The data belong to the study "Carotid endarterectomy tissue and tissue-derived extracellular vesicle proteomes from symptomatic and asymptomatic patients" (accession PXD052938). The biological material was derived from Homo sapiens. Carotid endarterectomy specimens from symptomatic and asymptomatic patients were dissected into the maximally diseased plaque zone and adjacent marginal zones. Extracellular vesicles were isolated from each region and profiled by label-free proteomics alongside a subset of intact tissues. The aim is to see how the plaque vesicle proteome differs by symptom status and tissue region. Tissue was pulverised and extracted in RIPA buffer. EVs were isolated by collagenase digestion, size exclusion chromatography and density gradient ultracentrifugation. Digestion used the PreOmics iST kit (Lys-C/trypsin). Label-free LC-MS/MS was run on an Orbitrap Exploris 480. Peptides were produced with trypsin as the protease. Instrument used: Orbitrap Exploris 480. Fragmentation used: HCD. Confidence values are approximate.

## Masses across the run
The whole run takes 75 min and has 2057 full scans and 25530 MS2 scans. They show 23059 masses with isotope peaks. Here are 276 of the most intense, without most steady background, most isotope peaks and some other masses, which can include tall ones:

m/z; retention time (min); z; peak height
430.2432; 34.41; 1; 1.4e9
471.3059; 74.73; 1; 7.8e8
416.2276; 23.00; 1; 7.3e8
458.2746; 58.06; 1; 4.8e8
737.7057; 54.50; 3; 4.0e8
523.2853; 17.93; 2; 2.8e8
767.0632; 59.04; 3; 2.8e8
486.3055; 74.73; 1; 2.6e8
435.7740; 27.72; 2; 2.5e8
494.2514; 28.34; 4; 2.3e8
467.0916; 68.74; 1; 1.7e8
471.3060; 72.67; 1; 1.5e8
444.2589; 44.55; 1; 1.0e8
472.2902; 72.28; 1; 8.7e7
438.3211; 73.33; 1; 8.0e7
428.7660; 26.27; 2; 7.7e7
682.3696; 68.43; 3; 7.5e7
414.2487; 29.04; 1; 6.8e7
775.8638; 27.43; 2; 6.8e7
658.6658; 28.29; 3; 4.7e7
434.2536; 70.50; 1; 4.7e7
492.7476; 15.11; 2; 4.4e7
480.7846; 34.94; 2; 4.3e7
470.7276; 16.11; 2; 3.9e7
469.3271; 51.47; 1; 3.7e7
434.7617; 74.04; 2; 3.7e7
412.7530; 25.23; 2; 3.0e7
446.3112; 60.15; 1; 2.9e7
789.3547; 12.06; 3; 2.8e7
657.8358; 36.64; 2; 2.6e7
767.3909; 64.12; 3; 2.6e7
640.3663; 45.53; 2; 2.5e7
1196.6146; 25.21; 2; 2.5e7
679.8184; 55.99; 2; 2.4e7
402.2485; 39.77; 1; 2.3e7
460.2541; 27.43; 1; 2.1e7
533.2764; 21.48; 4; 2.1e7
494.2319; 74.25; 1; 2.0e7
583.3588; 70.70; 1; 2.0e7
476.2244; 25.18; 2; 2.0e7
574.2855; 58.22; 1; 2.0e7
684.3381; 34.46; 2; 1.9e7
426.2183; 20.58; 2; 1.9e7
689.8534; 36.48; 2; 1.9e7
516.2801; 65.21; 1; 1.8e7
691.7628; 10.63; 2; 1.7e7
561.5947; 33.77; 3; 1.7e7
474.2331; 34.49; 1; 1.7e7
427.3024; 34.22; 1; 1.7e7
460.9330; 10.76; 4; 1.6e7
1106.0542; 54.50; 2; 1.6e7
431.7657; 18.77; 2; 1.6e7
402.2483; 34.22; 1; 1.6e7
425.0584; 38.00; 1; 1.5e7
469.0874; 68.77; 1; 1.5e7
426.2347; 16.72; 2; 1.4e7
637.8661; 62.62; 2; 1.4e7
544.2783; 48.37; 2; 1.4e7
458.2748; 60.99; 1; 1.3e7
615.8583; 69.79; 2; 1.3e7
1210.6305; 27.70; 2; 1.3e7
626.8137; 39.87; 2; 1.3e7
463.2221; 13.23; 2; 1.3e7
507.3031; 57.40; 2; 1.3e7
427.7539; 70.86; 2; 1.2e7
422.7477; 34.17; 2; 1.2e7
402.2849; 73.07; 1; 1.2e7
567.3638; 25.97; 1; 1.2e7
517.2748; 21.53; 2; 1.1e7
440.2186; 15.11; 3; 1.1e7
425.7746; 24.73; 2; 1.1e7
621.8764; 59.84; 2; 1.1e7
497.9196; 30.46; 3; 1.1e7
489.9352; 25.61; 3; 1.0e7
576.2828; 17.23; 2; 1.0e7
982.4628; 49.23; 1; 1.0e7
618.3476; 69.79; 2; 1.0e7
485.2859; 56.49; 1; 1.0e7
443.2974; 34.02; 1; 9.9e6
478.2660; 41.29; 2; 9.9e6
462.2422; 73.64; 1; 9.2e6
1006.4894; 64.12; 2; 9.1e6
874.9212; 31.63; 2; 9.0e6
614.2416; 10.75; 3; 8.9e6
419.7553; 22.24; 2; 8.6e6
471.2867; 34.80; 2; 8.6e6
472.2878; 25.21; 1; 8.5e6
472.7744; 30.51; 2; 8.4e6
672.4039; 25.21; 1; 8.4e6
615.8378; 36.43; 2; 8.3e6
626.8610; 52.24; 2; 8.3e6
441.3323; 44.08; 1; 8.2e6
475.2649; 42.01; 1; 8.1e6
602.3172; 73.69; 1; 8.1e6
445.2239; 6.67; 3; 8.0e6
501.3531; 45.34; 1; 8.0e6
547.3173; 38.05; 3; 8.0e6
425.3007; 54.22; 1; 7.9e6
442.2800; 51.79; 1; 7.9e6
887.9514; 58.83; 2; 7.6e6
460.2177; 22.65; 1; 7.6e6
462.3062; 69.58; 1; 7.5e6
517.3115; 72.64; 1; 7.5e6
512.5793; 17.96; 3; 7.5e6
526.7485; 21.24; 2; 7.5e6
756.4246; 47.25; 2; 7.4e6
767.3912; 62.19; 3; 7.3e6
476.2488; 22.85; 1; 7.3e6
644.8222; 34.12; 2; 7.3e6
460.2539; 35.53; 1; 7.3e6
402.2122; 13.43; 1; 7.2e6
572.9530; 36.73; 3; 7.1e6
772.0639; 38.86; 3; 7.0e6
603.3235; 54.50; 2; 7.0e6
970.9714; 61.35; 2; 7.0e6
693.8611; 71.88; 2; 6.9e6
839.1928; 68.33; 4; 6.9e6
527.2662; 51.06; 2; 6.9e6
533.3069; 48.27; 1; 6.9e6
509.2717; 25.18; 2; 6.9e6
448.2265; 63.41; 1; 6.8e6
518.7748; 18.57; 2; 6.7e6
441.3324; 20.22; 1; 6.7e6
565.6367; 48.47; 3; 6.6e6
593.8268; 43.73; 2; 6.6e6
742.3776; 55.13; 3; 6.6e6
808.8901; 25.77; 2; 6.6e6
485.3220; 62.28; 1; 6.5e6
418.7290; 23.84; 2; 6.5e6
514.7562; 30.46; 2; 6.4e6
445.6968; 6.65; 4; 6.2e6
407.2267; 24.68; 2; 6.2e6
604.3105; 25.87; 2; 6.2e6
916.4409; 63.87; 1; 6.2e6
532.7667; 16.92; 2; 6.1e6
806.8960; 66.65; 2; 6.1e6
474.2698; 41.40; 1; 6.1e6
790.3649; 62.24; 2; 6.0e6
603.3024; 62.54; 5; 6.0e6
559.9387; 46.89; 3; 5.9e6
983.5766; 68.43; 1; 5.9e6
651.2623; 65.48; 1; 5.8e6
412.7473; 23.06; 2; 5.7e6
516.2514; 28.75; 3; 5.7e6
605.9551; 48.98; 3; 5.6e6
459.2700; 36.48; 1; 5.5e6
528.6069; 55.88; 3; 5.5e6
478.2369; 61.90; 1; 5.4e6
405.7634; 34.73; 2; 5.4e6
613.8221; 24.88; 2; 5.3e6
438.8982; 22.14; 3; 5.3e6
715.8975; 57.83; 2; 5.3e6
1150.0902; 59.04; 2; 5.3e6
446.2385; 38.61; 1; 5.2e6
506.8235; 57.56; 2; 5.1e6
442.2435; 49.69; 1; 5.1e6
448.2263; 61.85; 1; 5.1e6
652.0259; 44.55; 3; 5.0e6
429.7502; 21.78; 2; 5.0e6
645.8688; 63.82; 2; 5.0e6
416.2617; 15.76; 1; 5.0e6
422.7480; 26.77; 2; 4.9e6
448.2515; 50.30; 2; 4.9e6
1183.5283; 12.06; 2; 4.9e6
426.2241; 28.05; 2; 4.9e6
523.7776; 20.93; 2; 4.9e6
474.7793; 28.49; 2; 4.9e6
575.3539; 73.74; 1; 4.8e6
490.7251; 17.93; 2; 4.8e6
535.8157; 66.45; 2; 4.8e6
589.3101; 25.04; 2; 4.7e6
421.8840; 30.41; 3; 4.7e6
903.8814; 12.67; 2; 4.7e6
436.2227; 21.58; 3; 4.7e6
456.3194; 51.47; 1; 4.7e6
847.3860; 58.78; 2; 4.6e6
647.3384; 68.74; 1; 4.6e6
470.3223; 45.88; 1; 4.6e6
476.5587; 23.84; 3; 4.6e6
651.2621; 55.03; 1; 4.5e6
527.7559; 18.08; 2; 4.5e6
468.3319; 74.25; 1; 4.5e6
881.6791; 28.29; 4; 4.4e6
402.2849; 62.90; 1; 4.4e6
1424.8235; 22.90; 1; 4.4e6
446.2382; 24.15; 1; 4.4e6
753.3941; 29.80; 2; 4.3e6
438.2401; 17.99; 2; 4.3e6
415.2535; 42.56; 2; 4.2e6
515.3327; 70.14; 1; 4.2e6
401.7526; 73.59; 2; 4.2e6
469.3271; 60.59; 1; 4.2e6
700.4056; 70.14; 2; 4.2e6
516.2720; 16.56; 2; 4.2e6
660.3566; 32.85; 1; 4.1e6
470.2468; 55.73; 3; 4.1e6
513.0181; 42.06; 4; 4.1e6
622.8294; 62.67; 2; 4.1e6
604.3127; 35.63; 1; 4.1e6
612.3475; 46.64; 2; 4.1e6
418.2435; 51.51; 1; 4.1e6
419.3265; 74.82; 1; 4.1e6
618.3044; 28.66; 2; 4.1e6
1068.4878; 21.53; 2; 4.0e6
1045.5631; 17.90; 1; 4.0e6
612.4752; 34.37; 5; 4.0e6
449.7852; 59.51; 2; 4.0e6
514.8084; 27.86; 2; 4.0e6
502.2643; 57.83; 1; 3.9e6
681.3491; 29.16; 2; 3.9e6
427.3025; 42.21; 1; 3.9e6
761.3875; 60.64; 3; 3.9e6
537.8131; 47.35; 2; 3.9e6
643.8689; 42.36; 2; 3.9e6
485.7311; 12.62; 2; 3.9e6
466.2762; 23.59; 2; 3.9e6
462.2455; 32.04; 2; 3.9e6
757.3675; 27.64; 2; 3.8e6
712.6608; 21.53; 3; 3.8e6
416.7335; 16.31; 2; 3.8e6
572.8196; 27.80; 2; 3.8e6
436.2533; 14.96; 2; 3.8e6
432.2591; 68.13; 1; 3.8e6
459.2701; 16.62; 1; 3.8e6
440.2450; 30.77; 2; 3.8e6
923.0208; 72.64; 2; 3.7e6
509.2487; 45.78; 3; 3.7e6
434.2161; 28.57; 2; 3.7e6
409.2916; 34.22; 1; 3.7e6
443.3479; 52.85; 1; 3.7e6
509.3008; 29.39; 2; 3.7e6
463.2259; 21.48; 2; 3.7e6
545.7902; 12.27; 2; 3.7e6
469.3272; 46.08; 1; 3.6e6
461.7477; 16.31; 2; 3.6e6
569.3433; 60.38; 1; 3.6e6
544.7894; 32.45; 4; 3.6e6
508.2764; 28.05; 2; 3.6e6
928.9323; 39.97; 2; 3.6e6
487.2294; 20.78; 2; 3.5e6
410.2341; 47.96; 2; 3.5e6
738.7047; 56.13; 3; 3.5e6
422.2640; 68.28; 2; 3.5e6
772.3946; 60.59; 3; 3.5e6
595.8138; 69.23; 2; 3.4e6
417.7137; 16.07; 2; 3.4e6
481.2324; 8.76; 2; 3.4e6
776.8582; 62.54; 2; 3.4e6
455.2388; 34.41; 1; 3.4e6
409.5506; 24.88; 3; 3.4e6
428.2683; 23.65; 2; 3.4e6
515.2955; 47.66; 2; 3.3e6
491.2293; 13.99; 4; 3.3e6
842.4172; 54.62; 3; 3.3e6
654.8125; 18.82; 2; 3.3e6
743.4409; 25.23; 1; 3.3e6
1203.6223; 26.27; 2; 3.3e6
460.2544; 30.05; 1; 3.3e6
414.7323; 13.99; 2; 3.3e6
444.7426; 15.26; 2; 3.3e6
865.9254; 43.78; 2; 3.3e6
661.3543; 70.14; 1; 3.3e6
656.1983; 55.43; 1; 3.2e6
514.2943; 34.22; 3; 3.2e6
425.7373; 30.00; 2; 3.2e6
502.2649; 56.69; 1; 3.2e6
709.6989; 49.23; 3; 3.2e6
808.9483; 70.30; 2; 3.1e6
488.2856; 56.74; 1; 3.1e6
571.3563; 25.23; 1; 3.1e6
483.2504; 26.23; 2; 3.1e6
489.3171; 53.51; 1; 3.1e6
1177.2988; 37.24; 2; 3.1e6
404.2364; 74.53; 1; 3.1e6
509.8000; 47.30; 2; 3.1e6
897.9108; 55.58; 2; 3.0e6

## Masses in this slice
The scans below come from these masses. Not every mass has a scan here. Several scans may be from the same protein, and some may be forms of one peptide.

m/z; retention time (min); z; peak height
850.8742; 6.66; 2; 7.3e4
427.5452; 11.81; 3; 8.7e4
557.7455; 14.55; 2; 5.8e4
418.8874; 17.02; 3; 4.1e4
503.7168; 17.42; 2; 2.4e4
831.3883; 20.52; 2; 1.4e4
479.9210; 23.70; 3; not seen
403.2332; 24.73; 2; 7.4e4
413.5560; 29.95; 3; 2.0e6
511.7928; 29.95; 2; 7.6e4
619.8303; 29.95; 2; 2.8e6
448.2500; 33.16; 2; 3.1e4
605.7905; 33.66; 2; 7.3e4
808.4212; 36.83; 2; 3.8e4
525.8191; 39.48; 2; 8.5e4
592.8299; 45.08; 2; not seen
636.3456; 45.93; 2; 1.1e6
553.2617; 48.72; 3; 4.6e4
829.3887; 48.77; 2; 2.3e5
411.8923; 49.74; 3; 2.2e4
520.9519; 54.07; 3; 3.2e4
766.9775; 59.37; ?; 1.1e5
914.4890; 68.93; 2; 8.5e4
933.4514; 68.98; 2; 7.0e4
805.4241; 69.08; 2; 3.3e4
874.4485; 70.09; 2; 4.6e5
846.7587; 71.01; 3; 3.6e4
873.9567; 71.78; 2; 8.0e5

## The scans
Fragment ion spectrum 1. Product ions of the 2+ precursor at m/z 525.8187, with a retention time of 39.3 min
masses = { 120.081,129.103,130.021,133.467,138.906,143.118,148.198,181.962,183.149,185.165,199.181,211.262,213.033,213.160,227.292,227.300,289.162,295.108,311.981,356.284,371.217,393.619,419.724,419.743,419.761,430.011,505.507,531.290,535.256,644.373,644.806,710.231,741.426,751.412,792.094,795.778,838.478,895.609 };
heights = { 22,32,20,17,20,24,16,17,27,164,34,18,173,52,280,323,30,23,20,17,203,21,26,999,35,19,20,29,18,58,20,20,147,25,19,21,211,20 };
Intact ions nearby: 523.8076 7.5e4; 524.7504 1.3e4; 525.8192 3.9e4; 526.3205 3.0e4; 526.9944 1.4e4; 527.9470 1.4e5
Putative peptide: VIPPLIENR
Est. probability: 0.99
Alternative assignments: none found
Marked peaks:
y2	289.162
y4	531.290
y5	644.373
y6	741.426
y6^2	371.217
y7	838.478
y7^2	419.743
b2	213.160
a2	185.165

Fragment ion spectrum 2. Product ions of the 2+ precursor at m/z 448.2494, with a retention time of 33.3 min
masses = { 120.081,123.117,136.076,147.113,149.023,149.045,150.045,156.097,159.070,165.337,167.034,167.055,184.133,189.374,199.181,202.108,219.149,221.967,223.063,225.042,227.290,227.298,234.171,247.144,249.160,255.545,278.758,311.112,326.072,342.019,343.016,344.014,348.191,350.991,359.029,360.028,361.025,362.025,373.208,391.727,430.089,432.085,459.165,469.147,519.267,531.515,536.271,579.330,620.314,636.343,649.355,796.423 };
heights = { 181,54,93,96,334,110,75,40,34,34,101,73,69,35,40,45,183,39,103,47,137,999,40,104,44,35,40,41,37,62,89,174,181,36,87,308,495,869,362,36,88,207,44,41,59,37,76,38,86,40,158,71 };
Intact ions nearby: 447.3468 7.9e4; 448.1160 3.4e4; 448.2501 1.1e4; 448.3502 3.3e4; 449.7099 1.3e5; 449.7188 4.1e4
Putative peptide: VFLYPEK
Est. probability: 0.98
Alternative assignments: none found
Marked peaks:
y1	147.113
y3	373.208
y4	536.271
y5	649.355
y6	796.423
b2	247.144
a2	219.149
Imm-F	120.081
Imm-Y	136.076

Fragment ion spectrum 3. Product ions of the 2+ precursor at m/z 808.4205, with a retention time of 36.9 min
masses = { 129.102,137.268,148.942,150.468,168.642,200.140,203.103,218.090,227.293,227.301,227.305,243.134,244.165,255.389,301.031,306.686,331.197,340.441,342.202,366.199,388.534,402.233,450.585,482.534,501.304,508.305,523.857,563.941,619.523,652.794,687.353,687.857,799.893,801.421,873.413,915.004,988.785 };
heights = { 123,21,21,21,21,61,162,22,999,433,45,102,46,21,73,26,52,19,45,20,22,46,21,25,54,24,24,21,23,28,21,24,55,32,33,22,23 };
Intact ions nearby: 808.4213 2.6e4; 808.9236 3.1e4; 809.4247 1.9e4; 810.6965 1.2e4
Putative peptide: LEVANM[+15.9949]QAELVAKPS
Est. probability: 0.99
Alternative assignments: none found
Marked peaks:
y2	203.103
y3	331.197
y4	402.233
y5	501.304
y13^2	687.353
b2	243.134
b3	342.202
b8	873.413
y13^2 13C	687.857

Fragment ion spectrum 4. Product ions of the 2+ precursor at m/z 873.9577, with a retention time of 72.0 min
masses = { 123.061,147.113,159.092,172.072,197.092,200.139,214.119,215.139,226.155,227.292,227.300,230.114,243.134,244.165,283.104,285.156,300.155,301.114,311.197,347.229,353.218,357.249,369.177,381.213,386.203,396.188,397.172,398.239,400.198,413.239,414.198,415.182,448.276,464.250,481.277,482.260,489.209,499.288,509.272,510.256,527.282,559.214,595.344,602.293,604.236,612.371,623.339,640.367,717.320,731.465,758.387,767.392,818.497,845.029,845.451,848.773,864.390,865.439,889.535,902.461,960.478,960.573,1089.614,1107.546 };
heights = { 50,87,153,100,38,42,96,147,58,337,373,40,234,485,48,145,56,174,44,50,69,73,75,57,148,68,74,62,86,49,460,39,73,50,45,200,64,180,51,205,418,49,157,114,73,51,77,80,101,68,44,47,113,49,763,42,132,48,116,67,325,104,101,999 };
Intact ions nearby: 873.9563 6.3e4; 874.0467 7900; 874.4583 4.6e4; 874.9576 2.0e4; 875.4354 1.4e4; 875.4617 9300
Putative peptide: IEGNLIFDPNNYLPK
Est. probability: 0.99
Alternative assignments: none found
Marked peaks:
y1	147.113
y2	244.165
y3	357.249
y7	845.451
y8	960.478
y9	1107.546
b2	243.134
b3	300.155
b4	414.198
b5	527.282
b6	640.367
b8	902.461
y2-18	226.155
b4-18	396.188
b4-17	397.172
b5-18	509.272
b5-17	510.256
b6-17	623.339
a2	215.139
a4	386.203
a5	499.288
a6	612.371
parent-17^2	865.439
internal GN	172.072
internal EGN-18	283.104
internal GNL	285.156
internal EGN	301.114
internal GNLI	398.239
internal PNNY	489.209
internal PNNYL	602.293

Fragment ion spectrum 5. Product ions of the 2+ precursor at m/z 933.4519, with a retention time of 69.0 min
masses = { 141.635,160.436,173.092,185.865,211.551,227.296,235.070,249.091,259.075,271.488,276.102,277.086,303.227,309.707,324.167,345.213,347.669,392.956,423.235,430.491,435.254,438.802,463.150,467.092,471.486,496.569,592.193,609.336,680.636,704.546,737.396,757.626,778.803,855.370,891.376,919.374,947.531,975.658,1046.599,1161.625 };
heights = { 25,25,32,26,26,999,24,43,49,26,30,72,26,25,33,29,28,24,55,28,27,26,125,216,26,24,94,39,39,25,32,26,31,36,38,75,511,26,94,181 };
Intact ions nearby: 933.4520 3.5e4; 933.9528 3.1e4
Putative peptide: M[+15.9949]EN[+0.9840]AELDVPIQSVFTR
Est. probability: 0.95
Alternative assignments: none found
Marked peaks:
y3	423.235
y5	609.336
y6	737.396
y8	947.531
y9	1046.599
y10	1161.625
b2	277.086
b4	463.150
b5	592.193
b8	919.374
b2-18	259.075
b8-64	855.370
a2	249.091
a8	891.376

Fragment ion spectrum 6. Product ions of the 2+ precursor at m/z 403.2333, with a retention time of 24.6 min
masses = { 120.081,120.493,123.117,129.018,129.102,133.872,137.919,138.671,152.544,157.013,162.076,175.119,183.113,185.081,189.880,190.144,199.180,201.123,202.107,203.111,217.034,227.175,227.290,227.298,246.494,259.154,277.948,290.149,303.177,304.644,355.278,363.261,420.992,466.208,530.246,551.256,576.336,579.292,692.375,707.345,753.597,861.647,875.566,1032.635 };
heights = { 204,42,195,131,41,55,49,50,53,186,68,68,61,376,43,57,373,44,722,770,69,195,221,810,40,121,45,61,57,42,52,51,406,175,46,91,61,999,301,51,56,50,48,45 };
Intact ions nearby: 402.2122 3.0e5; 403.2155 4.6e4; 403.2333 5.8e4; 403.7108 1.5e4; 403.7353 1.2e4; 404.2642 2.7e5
Putative peptide: LLLM[+31.9898]GAR
Est. probability: 0.90
Alternative assignments: none found
Marked peaks:
y1	175.119
y3	303.177
y4	466.208
y5	579.292
y5^2	290.149
y6	692.375
b2	227.175
a2	199.180

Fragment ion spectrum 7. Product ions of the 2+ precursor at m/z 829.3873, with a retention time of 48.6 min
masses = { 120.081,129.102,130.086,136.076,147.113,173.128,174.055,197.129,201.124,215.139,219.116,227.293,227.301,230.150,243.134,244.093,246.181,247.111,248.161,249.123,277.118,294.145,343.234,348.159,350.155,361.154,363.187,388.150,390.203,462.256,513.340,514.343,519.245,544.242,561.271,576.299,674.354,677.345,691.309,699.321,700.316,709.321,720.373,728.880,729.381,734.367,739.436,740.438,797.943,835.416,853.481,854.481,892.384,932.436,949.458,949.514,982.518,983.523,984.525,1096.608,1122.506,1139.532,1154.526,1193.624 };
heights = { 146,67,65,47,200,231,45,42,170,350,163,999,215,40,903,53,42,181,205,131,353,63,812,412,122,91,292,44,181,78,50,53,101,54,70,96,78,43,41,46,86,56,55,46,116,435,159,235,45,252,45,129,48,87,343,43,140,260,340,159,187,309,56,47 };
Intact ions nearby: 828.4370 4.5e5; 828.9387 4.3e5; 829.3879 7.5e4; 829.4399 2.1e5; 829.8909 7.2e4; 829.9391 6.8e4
Putative peptide: IEFEW[+3.9949]NTGTNVDTK
Est. probability: 0.90
Alternative assignments: none found
Marked peaks:
y1	147.113
y2	248.161
y3	363.187
y4	462.256
y5	576.299
y6	677.345
y7	734.367
y8	835.416
y9	949.458
y10	1139.532
b2	243.134
b3	390.203
b4	519.245
b5	709.321
y1-18	129.102
y1-17	130.086
y2-18	230.150
y9-17	932.436
y10-17	1122.506
y12-18^2	699.321
b5-18	691.309
a2	215.139
internal EF-28	249.123
internal EF	277.118
Imm-F	120.081

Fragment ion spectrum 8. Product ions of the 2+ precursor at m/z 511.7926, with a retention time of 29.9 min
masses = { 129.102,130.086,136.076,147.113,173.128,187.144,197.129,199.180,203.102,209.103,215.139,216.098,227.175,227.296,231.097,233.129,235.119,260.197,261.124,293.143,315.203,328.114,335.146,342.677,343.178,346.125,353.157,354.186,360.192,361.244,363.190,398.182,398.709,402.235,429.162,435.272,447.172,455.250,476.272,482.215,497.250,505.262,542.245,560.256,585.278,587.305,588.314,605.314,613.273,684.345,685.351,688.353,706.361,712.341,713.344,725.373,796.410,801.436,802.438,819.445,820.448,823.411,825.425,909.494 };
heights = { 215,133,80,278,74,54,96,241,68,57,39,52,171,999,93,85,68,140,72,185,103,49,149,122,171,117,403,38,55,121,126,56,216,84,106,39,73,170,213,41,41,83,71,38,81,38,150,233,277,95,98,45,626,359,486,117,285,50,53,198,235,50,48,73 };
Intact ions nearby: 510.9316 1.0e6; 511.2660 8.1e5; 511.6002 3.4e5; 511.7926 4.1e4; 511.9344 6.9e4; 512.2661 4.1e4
Putative peptide: ILAHWSPAK
Est. probability: 0.99
Alternative assignments: none found
Marked peaks:
y1	147.113
y3	315.203
y4	402.235
y5	588.314
y6	725.373
y6^2	363.190
y7	796.410
y7^2	398.709
y8	909.494
y8^2	455.250
b2	227.175
b4	435.272
y1-18	129.102
y1-17	130.086
y6-18^2	354.186
a2	199.180
internal AHWS	482.215

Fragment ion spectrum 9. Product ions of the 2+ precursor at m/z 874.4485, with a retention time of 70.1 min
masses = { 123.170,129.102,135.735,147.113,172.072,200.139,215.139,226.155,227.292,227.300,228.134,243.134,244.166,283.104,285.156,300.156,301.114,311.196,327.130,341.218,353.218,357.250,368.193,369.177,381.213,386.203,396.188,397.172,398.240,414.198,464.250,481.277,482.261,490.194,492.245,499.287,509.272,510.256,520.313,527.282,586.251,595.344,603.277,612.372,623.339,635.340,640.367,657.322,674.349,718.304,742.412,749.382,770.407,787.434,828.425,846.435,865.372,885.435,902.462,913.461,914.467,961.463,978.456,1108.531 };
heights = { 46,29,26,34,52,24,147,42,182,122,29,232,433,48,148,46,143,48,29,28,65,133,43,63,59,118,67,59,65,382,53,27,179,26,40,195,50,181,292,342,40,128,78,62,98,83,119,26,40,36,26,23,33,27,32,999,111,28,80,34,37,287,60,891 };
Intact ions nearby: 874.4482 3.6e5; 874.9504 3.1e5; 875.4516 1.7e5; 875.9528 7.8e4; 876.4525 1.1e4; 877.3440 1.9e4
Against scan 4, this peptide measures about 0.98 Da heavier. Recurring here: scan 4's b3, b4, b5, b6, b8, y1, y2 and y3. Shifted by that mass: scan 4's y7 to 846.435, y8 to 961.463, y9 to 1108.531.
Putative peptide: IEGNLIFDPNN[+0.9840]YLPK
Est. probability: 0.95
Alternative assignments: none found
Marked peaks:
y1	147.113
y2	244.166
y3	357.250
y4	520.313
y5	635.340
y6	749.382
y7	846.435
y8	961.463
y9	1108.531
b2	243.134
b3	300.156
b4	414.198
b5	527.282
b6	640.367
b7	787.434
b8	902.462
y1-18	129.102
y2-18	226.155
b4-18	396.188
b4-17	397.172
b5-18	509.272
b5-17	510.256
b6-17	623.339
b7-17	770.407
b8-17	885.435
a2	215.139
a4	386.203
a5	499.287
a6	612.372
internal GN	172.072
internal NL-28	200.139
internal NL	228.134
internal EGN-18	283.104
internal GNL	285.156
internal EGN	301.114
internal DPN	327.130
internal NLI	341.218
internal GNLI	398.240
internal PNN[+0.9840]Y	490.194
internal PNN[+0.9840]YL	603.277

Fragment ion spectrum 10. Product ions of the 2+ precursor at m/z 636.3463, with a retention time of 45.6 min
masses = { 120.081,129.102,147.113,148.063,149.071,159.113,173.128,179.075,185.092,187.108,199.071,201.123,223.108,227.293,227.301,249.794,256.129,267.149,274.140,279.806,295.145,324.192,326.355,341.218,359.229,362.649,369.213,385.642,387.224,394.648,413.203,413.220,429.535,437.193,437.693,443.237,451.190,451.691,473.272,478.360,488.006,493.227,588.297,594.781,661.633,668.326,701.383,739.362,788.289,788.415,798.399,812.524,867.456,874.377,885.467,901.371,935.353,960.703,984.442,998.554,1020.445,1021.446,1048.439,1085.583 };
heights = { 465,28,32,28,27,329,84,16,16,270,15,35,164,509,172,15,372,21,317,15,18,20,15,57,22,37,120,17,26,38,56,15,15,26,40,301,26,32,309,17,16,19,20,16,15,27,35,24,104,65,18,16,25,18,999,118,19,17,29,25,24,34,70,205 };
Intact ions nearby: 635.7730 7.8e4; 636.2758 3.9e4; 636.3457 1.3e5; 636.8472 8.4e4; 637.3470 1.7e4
Putative peptide: SVSLPSLDPASAK
Est. probability: 0.99
Alternative assignments: none found
Marked peaks:
y1	147.113
y5	473.272
y6	588.297
y7	701.383
y8	788.415
y9	885.467
y9^2	443.237
y10	998.554
y11	1085.583
b2	187.108
b3	274.140
b4	387.224
y1-18	129.102
y2-17	201.123
y9-18	867.456
b3-18	256.129
b4-18	369.213
a2	159.113
a4	359.229
internal PS	185.092
internal PSLD	413.203

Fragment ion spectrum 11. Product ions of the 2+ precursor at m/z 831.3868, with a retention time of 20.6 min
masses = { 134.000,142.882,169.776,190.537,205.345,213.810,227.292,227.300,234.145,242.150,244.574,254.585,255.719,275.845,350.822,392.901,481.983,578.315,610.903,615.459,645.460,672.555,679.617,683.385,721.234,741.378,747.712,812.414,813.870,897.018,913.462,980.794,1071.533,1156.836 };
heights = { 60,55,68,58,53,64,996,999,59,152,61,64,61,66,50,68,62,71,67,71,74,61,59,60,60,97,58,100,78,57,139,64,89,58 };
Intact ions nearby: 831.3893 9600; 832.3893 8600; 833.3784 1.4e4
Putative peptide: LQM[+15.9949]DSSATAYGSTVSK
Est. probability: 0.90
Alternative assignments: none found
Marked peaks:
y2	234.145
y6	578.315
y7	741.378
y8	812.414
y9	913.462
y11	1071.533
b2	242.150

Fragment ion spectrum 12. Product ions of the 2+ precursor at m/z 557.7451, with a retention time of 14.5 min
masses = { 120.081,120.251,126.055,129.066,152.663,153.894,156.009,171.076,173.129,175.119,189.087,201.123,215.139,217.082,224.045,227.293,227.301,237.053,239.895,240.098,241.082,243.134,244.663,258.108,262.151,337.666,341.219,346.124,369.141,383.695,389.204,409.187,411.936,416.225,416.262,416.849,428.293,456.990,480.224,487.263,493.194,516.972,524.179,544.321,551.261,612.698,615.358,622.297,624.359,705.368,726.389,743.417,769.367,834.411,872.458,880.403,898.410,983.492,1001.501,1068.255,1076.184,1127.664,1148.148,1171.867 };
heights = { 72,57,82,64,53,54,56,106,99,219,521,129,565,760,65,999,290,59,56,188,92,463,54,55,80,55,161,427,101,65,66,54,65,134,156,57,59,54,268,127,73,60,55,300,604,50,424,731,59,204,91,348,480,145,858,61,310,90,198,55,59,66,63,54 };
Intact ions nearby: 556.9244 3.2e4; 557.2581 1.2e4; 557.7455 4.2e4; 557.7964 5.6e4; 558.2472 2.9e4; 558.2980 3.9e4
Putative peptide: SEEFAAAM[+15.9949]SR
Est. probability: 0.99
Alternative assignments: none found
Marked peaks:
y1	175.119
y2	262.151
y3	409.187
y4	480.224
y5	551.261
y6	622.297
y7	769.367
y8	898.410
b2	217.082
b3	346.124
b4	493.194
y4-64	416.225
y5-64	487.263
y7-64	705.368
y8-64	834.411
y8-18	880.403
a2	189.087
Imm-F	120.081

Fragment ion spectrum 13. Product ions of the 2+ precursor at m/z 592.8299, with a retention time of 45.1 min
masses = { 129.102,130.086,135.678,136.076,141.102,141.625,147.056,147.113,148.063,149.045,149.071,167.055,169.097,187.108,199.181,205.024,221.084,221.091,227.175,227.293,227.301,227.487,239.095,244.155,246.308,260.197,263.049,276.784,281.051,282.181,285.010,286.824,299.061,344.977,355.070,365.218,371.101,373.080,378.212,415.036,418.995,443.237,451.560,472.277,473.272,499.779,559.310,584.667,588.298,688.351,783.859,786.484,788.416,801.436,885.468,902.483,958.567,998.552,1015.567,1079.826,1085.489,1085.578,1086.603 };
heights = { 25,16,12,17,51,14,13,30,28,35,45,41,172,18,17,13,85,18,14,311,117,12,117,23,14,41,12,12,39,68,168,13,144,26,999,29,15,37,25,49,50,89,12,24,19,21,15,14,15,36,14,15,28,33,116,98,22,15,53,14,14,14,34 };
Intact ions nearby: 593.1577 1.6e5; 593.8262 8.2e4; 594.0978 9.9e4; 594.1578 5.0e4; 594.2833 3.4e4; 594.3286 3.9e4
Compared with scan 10, the neutral mass is about 87.03 Da lighter. The peaks in common include that scan's y1, y5, y6, y8, y9, y9^2, y10 and y11. Moved by the same mass: that scan's b3 to 187.108 (b2 here).
Putative peptide: VSLPSLDPASAK
Est. probability: 0.99
Alternative assignments: none found
Marked peaks:
y1	147.113
y5	473.272
y6	588.298
y8	788.416
y9	885.468
y9^2	443.237
y10	998.552
y10^2	499.779
y11	1085.578
b2	187.108
y1-18	129.102
y1-17	130.086
b2-18	169.097
b3-18	282.181

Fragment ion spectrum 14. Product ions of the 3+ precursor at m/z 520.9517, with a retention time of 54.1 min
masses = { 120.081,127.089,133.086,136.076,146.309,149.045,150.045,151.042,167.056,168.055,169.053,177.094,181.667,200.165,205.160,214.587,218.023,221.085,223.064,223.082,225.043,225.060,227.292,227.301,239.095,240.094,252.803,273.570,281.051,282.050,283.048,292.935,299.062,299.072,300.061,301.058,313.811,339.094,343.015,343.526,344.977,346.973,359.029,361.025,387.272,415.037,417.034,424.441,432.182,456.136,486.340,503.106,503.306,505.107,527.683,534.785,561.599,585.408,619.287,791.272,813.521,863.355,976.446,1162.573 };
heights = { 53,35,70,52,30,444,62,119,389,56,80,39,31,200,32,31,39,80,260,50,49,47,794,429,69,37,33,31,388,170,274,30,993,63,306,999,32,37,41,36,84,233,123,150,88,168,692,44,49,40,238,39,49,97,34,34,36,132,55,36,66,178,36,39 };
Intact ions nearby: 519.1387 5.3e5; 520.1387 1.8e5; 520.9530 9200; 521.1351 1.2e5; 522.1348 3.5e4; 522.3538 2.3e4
Putative peptide: RDTM[+15.9949]VEDLVVLVR
Est. probability: 0.90
Alternative assignments: none found
Marked peaks:
y3	387.272
y4	486.340
y5	585.408
y7	813.521
b5	619.287
b7	863.355
b7^2	432.182
b8	976.446

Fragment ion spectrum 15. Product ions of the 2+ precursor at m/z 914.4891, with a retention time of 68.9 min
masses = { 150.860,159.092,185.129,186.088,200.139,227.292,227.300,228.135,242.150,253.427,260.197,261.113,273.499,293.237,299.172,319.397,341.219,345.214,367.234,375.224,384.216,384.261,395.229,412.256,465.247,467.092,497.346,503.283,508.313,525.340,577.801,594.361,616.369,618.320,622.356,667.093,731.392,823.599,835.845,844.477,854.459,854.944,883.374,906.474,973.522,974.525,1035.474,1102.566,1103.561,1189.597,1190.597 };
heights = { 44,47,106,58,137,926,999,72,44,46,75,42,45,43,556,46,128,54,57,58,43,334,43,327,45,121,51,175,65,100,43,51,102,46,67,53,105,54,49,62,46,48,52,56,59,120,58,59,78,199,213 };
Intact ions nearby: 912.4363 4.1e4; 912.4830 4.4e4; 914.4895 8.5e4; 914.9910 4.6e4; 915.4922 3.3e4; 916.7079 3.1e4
Putative peptide: IANILNSEELDIQDLK
Est. probability: 0.99
Alternative assignments: none found
Marked peaks:
y2	260.197
y3	375.224
y4	503.283
y5	616.369
y6	731.392
y7	844.477
y8	973.522
y9	1102.566
y10	1189.597
b2	185.129
b3	299.172
b4	412.256
b5	525.340
b4-17	395.229
b5-17	508.313
b6-17	622.356
a4	384.261
a5	497.346
internal NIL	341.219
y9 13C	1103.561
y10 13C	1190.597

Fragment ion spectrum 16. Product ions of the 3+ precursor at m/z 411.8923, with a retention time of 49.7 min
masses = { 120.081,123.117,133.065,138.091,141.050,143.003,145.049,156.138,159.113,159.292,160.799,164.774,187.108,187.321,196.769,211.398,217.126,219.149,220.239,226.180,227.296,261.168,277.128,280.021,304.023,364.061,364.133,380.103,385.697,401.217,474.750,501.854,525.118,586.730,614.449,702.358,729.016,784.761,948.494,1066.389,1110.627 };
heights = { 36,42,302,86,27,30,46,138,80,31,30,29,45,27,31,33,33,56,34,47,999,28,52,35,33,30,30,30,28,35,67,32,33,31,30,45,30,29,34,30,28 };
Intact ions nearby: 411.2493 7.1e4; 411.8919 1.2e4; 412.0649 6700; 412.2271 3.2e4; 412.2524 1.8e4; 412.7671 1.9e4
Putative peptide: none found

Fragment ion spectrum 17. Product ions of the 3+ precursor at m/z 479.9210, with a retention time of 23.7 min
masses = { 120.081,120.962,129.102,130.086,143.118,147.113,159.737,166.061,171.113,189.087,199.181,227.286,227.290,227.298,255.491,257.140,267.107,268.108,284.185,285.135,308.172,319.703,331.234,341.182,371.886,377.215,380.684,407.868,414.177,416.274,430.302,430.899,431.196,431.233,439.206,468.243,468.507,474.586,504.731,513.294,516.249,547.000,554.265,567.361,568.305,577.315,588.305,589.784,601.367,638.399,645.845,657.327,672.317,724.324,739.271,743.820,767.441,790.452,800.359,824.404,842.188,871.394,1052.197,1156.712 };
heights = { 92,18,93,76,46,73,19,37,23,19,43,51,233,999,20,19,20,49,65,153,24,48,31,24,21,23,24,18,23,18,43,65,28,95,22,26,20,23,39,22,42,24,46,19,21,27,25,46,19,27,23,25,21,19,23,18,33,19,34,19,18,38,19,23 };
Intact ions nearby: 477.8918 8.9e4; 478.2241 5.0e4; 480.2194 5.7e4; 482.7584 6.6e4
Putative peptide: FHESGLEAHVALK
Est. probability: 0.99
Alternative assignments: none found
Marked peaks:
y1	147.113
y3	331.234
y4	430.302
y5	567.361
y5^2	284.185
y6	638.399
y6^2	319.703
y7	767.441
y11^2	577.315
y12^2	645.845
y12^3	430.899
b2	285.135
b3	414.177
b7	800.359
b8	871.394
b9^2	504.731
b10^2	554.265
b11^2	589.784
y1-18	129.102
y1-17	130.086
y11-18^2	568.305
a2	257.140
internal AHV	308.172
Imm-F	120.081
y12^3 13C	431.233

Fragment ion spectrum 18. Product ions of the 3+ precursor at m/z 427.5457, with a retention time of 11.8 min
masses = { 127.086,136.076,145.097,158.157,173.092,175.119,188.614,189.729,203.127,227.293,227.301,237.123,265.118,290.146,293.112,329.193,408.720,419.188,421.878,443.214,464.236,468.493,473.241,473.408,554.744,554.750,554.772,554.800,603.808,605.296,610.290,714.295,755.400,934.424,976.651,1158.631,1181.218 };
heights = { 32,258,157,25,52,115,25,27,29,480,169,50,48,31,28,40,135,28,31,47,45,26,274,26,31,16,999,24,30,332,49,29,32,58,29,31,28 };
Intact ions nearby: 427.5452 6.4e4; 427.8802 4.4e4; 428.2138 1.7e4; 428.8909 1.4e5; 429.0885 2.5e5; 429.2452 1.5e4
Putative peptide: ATYELQREDR
Est. probability: 0.99
Alternative assignments: none found
Marked peaks:
y1	175.119
y2	290.146
y3	419.188
y6^2	408.720
y7^2	473.241
y8^2	554.772
y9^2	605.296
b2	173.092
y7-18^2	464.236
a2	145.097
internal TY-28	237.123
internal TY	265.118
internal YE	293.112
Imm-Y	136.076

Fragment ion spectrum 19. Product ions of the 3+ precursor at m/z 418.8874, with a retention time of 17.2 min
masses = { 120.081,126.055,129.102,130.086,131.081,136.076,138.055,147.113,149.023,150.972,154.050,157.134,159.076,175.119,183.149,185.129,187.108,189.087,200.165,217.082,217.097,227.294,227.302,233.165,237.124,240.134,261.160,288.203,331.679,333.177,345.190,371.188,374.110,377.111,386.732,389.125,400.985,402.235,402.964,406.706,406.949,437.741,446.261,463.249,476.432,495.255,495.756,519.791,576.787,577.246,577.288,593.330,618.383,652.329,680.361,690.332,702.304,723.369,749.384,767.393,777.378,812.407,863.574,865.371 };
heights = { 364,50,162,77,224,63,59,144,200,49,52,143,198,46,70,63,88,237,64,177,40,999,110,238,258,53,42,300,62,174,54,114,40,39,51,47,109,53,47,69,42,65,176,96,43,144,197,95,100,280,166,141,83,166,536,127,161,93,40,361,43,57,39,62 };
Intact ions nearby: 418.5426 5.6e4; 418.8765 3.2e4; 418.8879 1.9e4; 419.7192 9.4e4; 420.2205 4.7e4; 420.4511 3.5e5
Putative peptide: SEILAHW[+15.9949]SPAK
Est. probability: 0.35
Alternative assignments: none found
Marked peaks:
y1	147.113
y4	402.235
y6^2	371.188
y7	812.407
y7^2	406.706
y8^2	463.249
y9^2	519.791
b2	217.082
y1-18	129.102
y1-17	130.086
a2	189.087

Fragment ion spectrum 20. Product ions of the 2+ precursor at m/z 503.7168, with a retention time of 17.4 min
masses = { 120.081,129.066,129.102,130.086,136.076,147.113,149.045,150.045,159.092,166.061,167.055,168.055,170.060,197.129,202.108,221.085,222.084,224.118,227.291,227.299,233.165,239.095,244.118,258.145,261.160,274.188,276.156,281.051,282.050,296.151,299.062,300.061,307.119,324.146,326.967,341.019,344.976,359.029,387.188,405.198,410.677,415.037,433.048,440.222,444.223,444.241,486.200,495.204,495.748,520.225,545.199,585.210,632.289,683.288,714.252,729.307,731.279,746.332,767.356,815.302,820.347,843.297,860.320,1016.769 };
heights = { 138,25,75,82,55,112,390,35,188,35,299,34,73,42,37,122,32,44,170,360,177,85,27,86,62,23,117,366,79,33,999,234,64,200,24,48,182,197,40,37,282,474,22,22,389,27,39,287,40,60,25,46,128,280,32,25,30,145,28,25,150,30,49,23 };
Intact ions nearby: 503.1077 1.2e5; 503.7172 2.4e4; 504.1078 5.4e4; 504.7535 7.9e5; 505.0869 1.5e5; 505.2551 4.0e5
Putative peptide: WHYDEEK
Est. probability: 0.99
Alternative assignments: none found
Marked peaks:
y1	147.113
y2	276.156
y3	405.198
y4	520.225
y5	683.288
y6	820.347
y6^2	410.677
b2	324.146
b5	731.279
b6	860.320
y1-18	129.102
y1-17	130.086
y2-18	258.145
y3-18	387.188
a2	296.151
parent-17^2	495.204
internal HYDE	545.199
Imm-Y	136.076
Imm-W	159.092

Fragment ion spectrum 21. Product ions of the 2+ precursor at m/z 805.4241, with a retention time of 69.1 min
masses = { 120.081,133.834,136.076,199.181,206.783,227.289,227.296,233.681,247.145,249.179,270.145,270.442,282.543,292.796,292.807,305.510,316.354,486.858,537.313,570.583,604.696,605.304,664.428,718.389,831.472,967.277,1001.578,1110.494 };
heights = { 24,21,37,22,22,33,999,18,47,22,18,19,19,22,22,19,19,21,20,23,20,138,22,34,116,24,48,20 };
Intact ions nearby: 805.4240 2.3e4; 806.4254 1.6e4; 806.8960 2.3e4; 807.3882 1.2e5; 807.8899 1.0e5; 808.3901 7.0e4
Putative peptide: FVTNM[+15.9949]GIIIPDFAR
Est. probability: 0.90
Alternative assignments: none found
Marked peaks:
y5	605.304
y6	718.389
y7	831.472
y9	1001.578
b2	247.145
Imm-F	120.081

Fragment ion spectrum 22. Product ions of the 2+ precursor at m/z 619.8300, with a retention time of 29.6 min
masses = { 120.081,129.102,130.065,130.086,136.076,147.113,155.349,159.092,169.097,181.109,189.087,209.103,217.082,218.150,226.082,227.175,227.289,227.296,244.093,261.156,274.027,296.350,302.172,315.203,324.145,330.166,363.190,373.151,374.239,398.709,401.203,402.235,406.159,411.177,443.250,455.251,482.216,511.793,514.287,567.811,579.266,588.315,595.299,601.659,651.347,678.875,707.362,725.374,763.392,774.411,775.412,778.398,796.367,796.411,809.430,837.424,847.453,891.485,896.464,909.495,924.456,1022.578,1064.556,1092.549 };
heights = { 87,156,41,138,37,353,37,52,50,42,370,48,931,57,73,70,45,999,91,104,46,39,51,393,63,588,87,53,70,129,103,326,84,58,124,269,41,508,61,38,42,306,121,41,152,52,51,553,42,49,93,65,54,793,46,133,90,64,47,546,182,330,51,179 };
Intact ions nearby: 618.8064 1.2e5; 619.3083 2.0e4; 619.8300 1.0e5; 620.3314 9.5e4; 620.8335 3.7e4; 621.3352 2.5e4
Relative to scan 8, the neutral mass is about 216.07 Da heavier. The two peak together, so the shorter may have broken off the longer in the ion source. The peaks in common include that scan's y4, y5, y6, y6^2, y7, y7^2, y8 and y8^2. Shifted by that mass: that scan's b2 to 443.250 (b4 here), b4 to 651.347 (b6 here).
Putative peptide: SEILAHWSPAK
Est. probability: 0.99
Alternative assignments: none found
Marked peaks:
y1	147.113
y2	218.150
y3	315.203
y4	402.235
y5	588.315
y6	725.374
y6^2	363.190
y7	796.411
y7^2	398.709
y8	909.495
y8^2	455.251
y9	1022.578
y9^2	511.793
b2	217.082
b3	330.166
b4	443.250
b5	514.287
b6	651.347
b7	837.424
b8	924.456
b10	1092.549
y1-18	129.102
y1-17	130.086
y6-18	707.362
y7-18	778.398
y8-18	891.485
a2	189.087
a3	302.172
a7	809.430
a8	896.464
a10	1064.556
internal PA	169.097
internal AH-28	181.109
internal AH	209.103
internal IL	227.175
internal HW	324.145
internal HWS	411.177
internal AHWS	482.216
Imm-W	159.092

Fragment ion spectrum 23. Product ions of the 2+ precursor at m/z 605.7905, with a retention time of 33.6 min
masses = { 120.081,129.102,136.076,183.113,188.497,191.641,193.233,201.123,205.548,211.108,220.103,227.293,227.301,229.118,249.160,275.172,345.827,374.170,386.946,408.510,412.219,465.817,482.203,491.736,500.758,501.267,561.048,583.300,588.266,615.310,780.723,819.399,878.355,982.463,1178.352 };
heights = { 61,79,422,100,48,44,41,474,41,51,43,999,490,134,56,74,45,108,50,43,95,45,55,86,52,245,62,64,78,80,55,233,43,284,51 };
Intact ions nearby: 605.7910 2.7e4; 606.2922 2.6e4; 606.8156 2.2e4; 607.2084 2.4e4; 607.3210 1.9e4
Putative peptide: EVYGFNPEGKA
Est. probability: 0.99
Alternative assignments: none found
Marked peaks:
y3	275.172
y5	501.267
y6	615.310
y8	819.399
y9	982.463
y9^2	491.736
b2	229.118
b2-18	211.108
b3-18	374.170
a2	201.123
internal PEGK	412.219
internal YGFN	482.203
Imm-F	120.081
Imm-Y	136.076

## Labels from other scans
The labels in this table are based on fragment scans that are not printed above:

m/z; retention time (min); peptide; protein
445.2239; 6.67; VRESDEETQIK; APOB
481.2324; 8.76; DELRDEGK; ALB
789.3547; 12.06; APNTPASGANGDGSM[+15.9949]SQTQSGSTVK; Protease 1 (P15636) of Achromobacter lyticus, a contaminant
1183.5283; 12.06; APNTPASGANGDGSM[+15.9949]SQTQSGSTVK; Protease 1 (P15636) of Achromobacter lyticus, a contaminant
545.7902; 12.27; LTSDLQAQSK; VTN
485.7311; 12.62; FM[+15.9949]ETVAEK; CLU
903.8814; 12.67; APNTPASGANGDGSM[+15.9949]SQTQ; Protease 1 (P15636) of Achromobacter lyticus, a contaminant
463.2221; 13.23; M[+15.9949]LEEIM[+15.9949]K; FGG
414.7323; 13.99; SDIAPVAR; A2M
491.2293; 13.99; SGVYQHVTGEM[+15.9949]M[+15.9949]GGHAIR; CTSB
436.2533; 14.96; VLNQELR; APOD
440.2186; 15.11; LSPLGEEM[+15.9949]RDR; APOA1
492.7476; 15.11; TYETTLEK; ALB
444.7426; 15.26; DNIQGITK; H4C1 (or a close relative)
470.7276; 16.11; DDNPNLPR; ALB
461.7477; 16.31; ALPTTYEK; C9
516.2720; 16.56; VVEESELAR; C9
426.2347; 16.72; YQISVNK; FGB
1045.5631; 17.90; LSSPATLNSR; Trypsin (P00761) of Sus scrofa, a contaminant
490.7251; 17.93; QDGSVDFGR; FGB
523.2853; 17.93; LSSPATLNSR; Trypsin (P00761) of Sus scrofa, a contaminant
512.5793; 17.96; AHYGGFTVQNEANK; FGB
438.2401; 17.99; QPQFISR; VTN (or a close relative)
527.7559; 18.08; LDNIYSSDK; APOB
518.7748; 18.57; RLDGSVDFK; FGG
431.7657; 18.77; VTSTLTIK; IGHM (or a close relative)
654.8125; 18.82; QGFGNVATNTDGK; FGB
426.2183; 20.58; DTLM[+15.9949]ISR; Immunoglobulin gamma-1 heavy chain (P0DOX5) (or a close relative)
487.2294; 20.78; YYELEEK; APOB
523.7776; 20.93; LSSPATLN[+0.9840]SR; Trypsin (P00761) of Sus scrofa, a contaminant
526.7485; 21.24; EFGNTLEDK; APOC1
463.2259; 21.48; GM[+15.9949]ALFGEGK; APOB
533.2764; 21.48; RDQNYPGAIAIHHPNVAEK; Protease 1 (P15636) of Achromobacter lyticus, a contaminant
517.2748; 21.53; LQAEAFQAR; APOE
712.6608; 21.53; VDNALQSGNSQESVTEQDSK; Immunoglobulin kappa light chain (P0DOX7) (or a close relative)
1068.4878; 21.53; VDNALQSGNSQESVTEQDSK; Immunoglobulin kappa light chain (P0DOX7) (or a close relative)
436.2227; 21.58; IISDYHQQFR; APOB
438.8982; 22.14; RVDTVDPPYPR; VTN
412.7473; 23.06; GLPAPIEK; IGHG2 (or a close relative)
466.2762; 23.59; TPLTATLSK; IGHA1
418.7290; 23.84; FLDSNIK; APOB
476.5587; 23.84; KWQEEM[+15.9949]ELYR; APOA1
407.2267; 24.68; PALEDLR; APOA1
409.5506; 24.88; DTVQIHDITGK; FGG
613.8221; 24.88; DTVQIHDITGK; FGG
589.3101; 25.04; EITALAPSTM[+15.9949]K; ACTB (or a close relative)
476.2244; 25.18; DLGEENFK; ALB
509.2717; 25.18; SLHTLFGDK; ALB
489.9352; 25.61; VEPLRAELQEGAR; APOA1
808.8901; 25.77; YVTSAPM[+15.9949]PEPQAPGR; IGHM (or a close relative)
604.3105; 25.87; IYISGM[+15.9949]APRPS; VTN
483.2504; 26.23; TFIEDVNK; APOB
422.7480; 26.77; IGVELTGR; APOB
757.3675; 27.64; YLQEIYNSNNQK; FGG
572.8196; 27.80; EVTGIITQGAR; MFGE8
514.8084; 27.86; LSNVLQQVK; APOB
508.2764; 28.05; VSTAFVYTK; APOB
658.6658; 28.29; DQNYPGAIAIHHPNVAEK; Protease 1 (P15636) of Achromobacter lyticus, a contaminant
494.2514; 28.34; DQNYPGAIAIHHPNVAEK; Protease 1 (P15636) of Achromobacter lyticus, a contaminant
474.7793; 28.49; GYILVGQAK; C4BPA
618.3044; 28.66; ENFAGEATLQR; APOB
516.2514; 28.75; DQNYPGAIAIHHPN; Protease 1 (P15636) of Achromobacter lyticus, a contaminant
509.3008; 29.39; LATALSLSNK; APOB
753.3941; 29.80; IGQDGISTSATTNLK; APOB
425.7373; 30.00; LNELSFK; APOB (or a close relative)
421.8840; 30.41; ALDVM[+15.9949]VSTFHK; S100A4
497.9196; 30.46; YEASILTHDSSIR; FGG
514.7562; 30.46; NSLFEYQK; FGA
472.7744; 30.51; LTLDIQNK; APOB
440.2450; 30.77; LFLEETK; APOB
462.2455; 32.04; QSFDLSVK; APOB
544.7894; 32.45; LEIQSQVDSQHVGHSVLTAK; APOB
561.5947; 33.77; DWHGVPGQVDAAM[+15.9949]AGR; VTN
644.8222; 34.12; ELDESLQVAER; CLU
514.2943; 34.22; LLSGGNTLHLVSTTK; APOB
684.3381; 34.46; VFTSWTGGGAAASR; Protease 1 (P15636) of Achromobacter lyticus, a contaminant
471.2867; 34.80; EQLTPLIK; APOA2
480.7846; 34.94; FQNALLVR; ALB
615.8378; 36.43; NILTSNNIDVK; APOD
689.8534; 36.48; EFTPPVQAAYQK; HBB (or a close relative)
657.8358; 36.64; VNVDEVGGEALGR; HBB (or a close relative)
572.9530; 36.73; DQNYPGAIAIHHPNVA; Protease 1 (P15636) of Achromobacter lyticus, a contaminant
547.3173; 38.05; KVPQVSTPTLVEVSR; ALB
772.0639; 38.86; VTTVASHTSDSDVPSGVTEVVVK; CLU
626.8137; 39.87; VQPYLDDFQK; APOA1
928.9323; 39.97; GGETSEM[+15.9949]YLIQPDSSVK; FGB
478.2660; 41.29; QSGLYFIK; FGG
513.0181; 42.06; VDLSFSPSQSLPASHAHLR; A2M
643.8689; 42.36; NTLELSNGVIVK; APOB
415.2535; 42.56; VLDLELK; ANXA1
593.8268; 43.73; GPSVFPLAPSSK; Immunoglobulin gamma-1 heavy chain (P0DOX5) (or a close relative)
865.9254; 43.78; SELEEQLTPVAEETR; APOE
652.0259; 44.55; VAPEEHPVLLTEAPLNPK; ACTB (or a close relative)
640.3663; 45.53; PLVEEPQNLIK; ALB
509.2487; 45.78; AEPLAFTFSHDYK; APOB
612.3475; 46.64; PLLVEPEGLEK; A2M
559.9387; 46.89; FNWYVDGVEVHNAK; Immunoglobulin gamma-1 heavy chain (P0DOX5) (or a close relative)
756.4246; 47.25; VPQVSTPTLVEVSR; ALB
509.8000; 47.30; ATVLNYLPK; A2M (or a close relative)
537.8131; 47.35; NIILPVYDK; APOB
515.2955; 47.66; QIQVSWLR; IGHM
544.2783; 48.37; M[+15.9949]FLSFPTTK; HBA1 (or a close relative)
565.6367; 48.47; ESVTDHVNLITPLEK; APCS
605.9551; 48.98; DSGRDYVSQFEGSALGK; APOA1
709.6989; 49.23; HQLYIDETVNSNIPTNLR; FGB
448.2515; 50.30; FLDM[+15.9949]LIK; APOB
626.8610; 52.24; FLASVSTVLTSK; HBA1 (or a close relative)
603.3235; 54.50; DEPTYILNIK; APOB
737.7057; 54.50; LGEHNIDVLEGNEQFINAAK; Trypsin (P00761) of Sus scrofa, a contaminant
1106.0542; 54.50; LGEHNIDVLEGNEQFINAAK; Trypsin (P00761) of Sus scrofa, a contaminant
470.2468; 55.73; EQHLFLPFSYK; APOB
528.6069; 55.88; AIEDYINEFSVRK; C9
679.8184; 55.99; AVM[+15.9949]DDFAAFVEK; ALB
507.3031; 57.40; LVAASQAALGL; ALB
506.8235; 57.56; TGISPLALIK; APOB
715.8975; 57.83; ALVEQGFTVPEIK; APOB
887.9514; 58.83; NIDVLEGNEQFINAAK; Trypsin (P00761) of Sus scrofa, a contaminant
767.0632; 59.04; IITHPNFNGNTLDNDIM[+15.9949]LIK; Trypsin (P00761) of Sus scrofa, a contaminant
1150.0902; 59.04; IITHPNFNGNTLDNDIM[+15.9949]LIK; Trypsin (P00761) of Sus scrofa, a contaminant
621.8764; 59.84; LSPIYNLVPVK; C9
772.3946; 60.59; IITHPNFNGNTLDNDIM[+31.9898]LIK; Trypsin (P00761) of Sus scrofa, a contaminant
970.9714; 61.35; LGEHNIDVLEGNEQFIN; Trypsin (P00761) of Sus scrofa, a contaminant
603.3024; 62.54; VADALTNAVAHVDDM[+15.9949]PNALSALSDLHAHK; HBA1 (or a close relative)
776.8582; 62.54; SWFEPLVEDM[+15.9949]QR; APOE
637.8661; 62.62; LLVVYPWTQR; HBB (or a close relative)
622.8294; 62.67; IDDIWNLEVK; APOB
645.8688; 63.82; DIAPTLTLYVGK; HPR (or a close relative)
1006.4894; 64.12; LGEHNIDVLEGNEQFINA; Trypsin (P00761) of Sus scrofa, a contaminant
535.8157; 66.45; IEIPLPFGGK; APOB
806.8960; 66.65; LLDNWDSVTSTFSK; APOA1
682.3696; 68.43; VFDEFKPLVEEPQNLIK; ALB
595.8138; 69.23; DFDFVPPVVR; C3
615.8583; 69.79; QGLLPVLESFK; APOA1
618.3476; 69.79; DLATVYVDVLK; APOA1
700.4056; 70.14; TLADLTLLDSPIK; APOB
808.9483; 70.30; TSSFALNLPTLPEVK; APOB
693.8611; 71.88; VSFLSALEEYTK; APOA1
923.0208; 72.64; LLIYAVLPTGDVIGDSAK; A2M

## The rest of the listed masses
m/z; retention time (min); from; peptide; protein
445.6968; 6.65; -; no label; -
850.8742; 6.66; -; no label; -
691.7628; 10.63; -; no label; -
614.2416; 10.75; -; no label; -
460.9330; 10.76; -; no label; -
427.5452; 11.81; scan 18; ATYELQREDR; APOB
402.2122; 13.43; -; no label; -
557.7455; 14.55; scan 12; SEEFAAAM[+15.9949]SR; APOB
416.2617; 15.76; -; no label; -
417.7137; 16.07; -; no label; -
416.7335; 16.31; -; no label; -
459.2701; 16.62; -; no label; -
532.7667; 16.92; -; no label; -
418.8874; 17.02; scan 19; SEILAHW[+15.9949]SPAK (only a guess); APOB, if the peptide is right
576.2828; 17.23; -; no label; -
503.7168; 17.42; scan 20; WHYDEEK; APOB
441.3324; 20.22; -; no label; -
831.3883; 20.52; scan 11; LQM[+15.9949]DSSATAYGSTVSK; APOB
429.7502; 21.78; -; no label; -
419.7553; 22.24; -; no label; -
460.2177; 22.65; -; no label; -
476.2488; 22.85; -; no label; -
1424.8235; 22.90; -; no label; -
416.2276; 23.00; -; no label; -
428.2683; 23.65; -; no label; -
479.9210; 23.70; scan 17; FHESGLEAHVALK; APOB
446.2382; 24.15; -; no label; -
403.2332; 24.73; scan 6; LLLM[+31.9898]GAR; APOB
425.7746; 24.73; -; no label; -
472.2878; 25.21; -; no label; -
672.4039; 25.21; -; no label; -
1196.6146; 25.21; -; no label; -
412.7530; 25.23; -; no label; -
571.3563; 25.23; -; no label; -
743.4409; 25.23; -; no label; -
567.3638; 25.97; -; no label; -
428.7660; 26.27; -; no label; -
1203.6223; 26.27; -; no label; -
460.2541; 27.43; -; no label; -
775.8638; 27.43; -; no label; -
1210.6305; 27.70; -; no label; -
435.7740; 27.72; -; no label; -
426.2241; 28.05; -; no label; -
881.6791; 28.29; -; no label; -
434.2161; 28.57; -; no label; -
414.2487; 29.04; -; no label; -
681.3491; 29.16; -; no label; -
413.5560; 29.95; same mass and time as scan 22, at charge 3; SEILAHWSPAK; APOB
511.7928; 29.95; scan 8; ILAHWSPAK; APOB
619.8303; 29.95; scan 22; SEILAHWSPAK; APOB
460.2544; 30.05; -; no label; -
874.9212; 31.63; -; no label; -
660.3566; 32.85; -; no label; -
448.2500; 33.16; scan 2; VFLYPEK; APOB
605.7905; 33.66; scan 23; EVYGFNPEGKA; APOB
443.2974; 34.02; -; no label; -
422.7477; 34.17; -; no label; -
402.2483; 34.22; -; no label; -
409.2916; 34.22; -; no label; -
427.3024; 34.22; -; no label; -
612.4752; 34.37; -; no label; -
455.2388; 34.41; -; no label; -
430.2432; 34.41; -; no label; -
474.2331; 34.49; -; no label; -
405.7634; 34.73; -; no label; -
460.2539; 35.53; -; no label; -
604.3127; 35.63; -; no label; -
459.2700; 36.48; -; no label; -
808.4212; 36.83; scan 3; LEVANM[+15.9949]QAELVAKPS; APOB
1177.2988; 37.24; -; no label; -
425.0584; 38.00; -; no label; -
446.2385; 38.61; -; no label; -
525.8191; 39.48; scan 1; VIPPLIENR; APOB
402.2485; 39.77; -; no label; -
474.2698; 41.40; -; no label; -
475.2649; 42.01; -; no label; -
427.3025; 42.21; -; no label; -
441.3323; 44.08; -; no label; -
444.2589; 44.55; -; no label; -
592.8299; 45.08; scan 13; VSLPSLDPASAK; APOB
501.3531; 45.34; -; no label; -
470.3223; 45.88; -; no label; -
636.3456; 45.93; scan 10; SVSLPSLDPASAK; APOB
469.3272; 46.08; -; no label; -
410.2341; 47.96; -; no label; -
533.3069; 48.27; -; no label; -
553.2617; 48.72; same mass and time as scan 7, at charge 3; IEFEW[+3.9949]NTGTNVDTK; APOB
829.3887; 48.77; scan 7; IEFEW[+3.9949]NTGTNVDTK; APOB
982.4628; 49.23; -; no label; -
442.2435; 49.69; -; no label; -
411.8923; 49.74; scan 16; no label; -
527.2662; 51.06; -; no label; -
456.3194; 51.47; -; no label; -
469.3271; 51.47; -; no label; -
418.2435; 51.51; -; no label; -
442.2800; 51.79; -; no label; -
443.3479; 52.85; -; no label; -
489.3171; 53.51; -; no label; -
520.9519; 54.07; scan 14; RDTM[+15.9949]VEDLVVLVR; C8B
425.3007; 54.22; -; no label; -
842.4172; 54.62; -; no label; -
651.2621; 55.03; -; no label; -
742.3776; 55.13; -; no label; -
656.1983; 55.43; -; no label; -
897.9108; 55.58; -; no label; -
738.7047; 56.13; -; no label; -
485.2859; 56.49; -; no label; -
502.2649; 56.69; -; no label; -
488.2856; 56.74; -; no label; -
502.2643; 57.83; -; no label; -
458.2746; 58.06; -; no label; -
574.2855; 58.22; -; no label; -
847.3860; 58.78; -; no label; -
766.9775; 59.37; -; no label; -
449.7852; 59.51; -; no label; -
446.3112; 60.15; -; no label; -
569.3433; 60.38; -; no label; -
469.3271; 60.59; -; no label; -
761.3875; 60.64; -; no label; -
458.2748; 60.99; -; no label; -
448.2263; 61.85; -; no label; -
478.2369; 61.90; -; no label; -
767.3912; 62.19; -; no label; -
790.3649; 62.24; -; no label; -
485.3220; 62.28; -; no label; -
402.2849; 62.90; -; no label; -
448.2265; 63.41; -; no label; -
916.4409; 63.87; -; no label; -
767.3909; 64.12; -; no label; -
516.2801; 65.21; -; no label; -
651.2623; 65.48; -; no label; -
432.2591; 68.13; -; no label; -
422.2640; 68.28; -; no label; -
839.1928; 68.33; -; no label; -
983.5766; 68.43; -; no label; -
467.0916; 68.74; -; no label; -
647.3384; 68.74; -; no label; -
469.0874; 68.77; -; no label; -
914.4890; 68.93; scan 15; IANILNSEELDIQDLK; APOB
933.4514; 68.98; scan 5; M[+15.9949]EN[+0.9840]AELDVPIQSVFTR; THBS1
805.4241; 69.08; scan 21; FVTNM[+15.9949]GIIIPDFAR; APOB
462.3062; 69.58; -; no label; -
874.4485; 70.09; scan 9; IEGNLIFDPNN[+0.9840]YLPK; APOB
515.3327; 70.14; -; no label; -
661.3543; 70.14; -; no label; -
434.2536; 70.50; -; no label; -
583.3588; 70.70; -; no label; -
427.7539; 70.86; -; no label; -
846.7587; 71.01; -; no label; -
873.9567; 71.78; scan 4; IEGNLIFDPNNYLPK; APOB
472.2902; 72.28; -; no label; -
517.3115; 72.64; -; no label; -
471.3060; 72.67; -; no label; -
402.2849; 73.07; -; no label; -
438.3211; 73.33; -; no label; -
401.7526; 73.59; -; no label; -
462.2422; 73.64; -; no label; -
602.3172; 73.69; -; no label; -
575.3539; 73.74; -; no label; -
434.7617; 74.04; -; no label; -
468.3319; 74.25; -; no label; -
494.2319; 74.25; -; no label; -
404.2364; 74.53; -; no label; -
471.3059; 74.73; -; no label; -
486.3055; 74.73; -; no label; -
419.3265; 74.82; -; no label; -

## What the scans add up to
- Scans 1, 2, 3, 4, 6, 7, 8, 9, 10, 11, 12, 13, 15, 17, 18, 20, 21, 22 and 23: 18 peptides of Apolipoprotein B-100 (APOB, P04114). These scans cover residues 101-111, 119-128, 141-147, 597-612, 642-669, 798-804, 864-878, 883-896, 906-918, 952-960, 1018-1027, 1135-1145, 1148-1163 and 1167-1187 of its 4563 residues. Scan 19 may belong here too.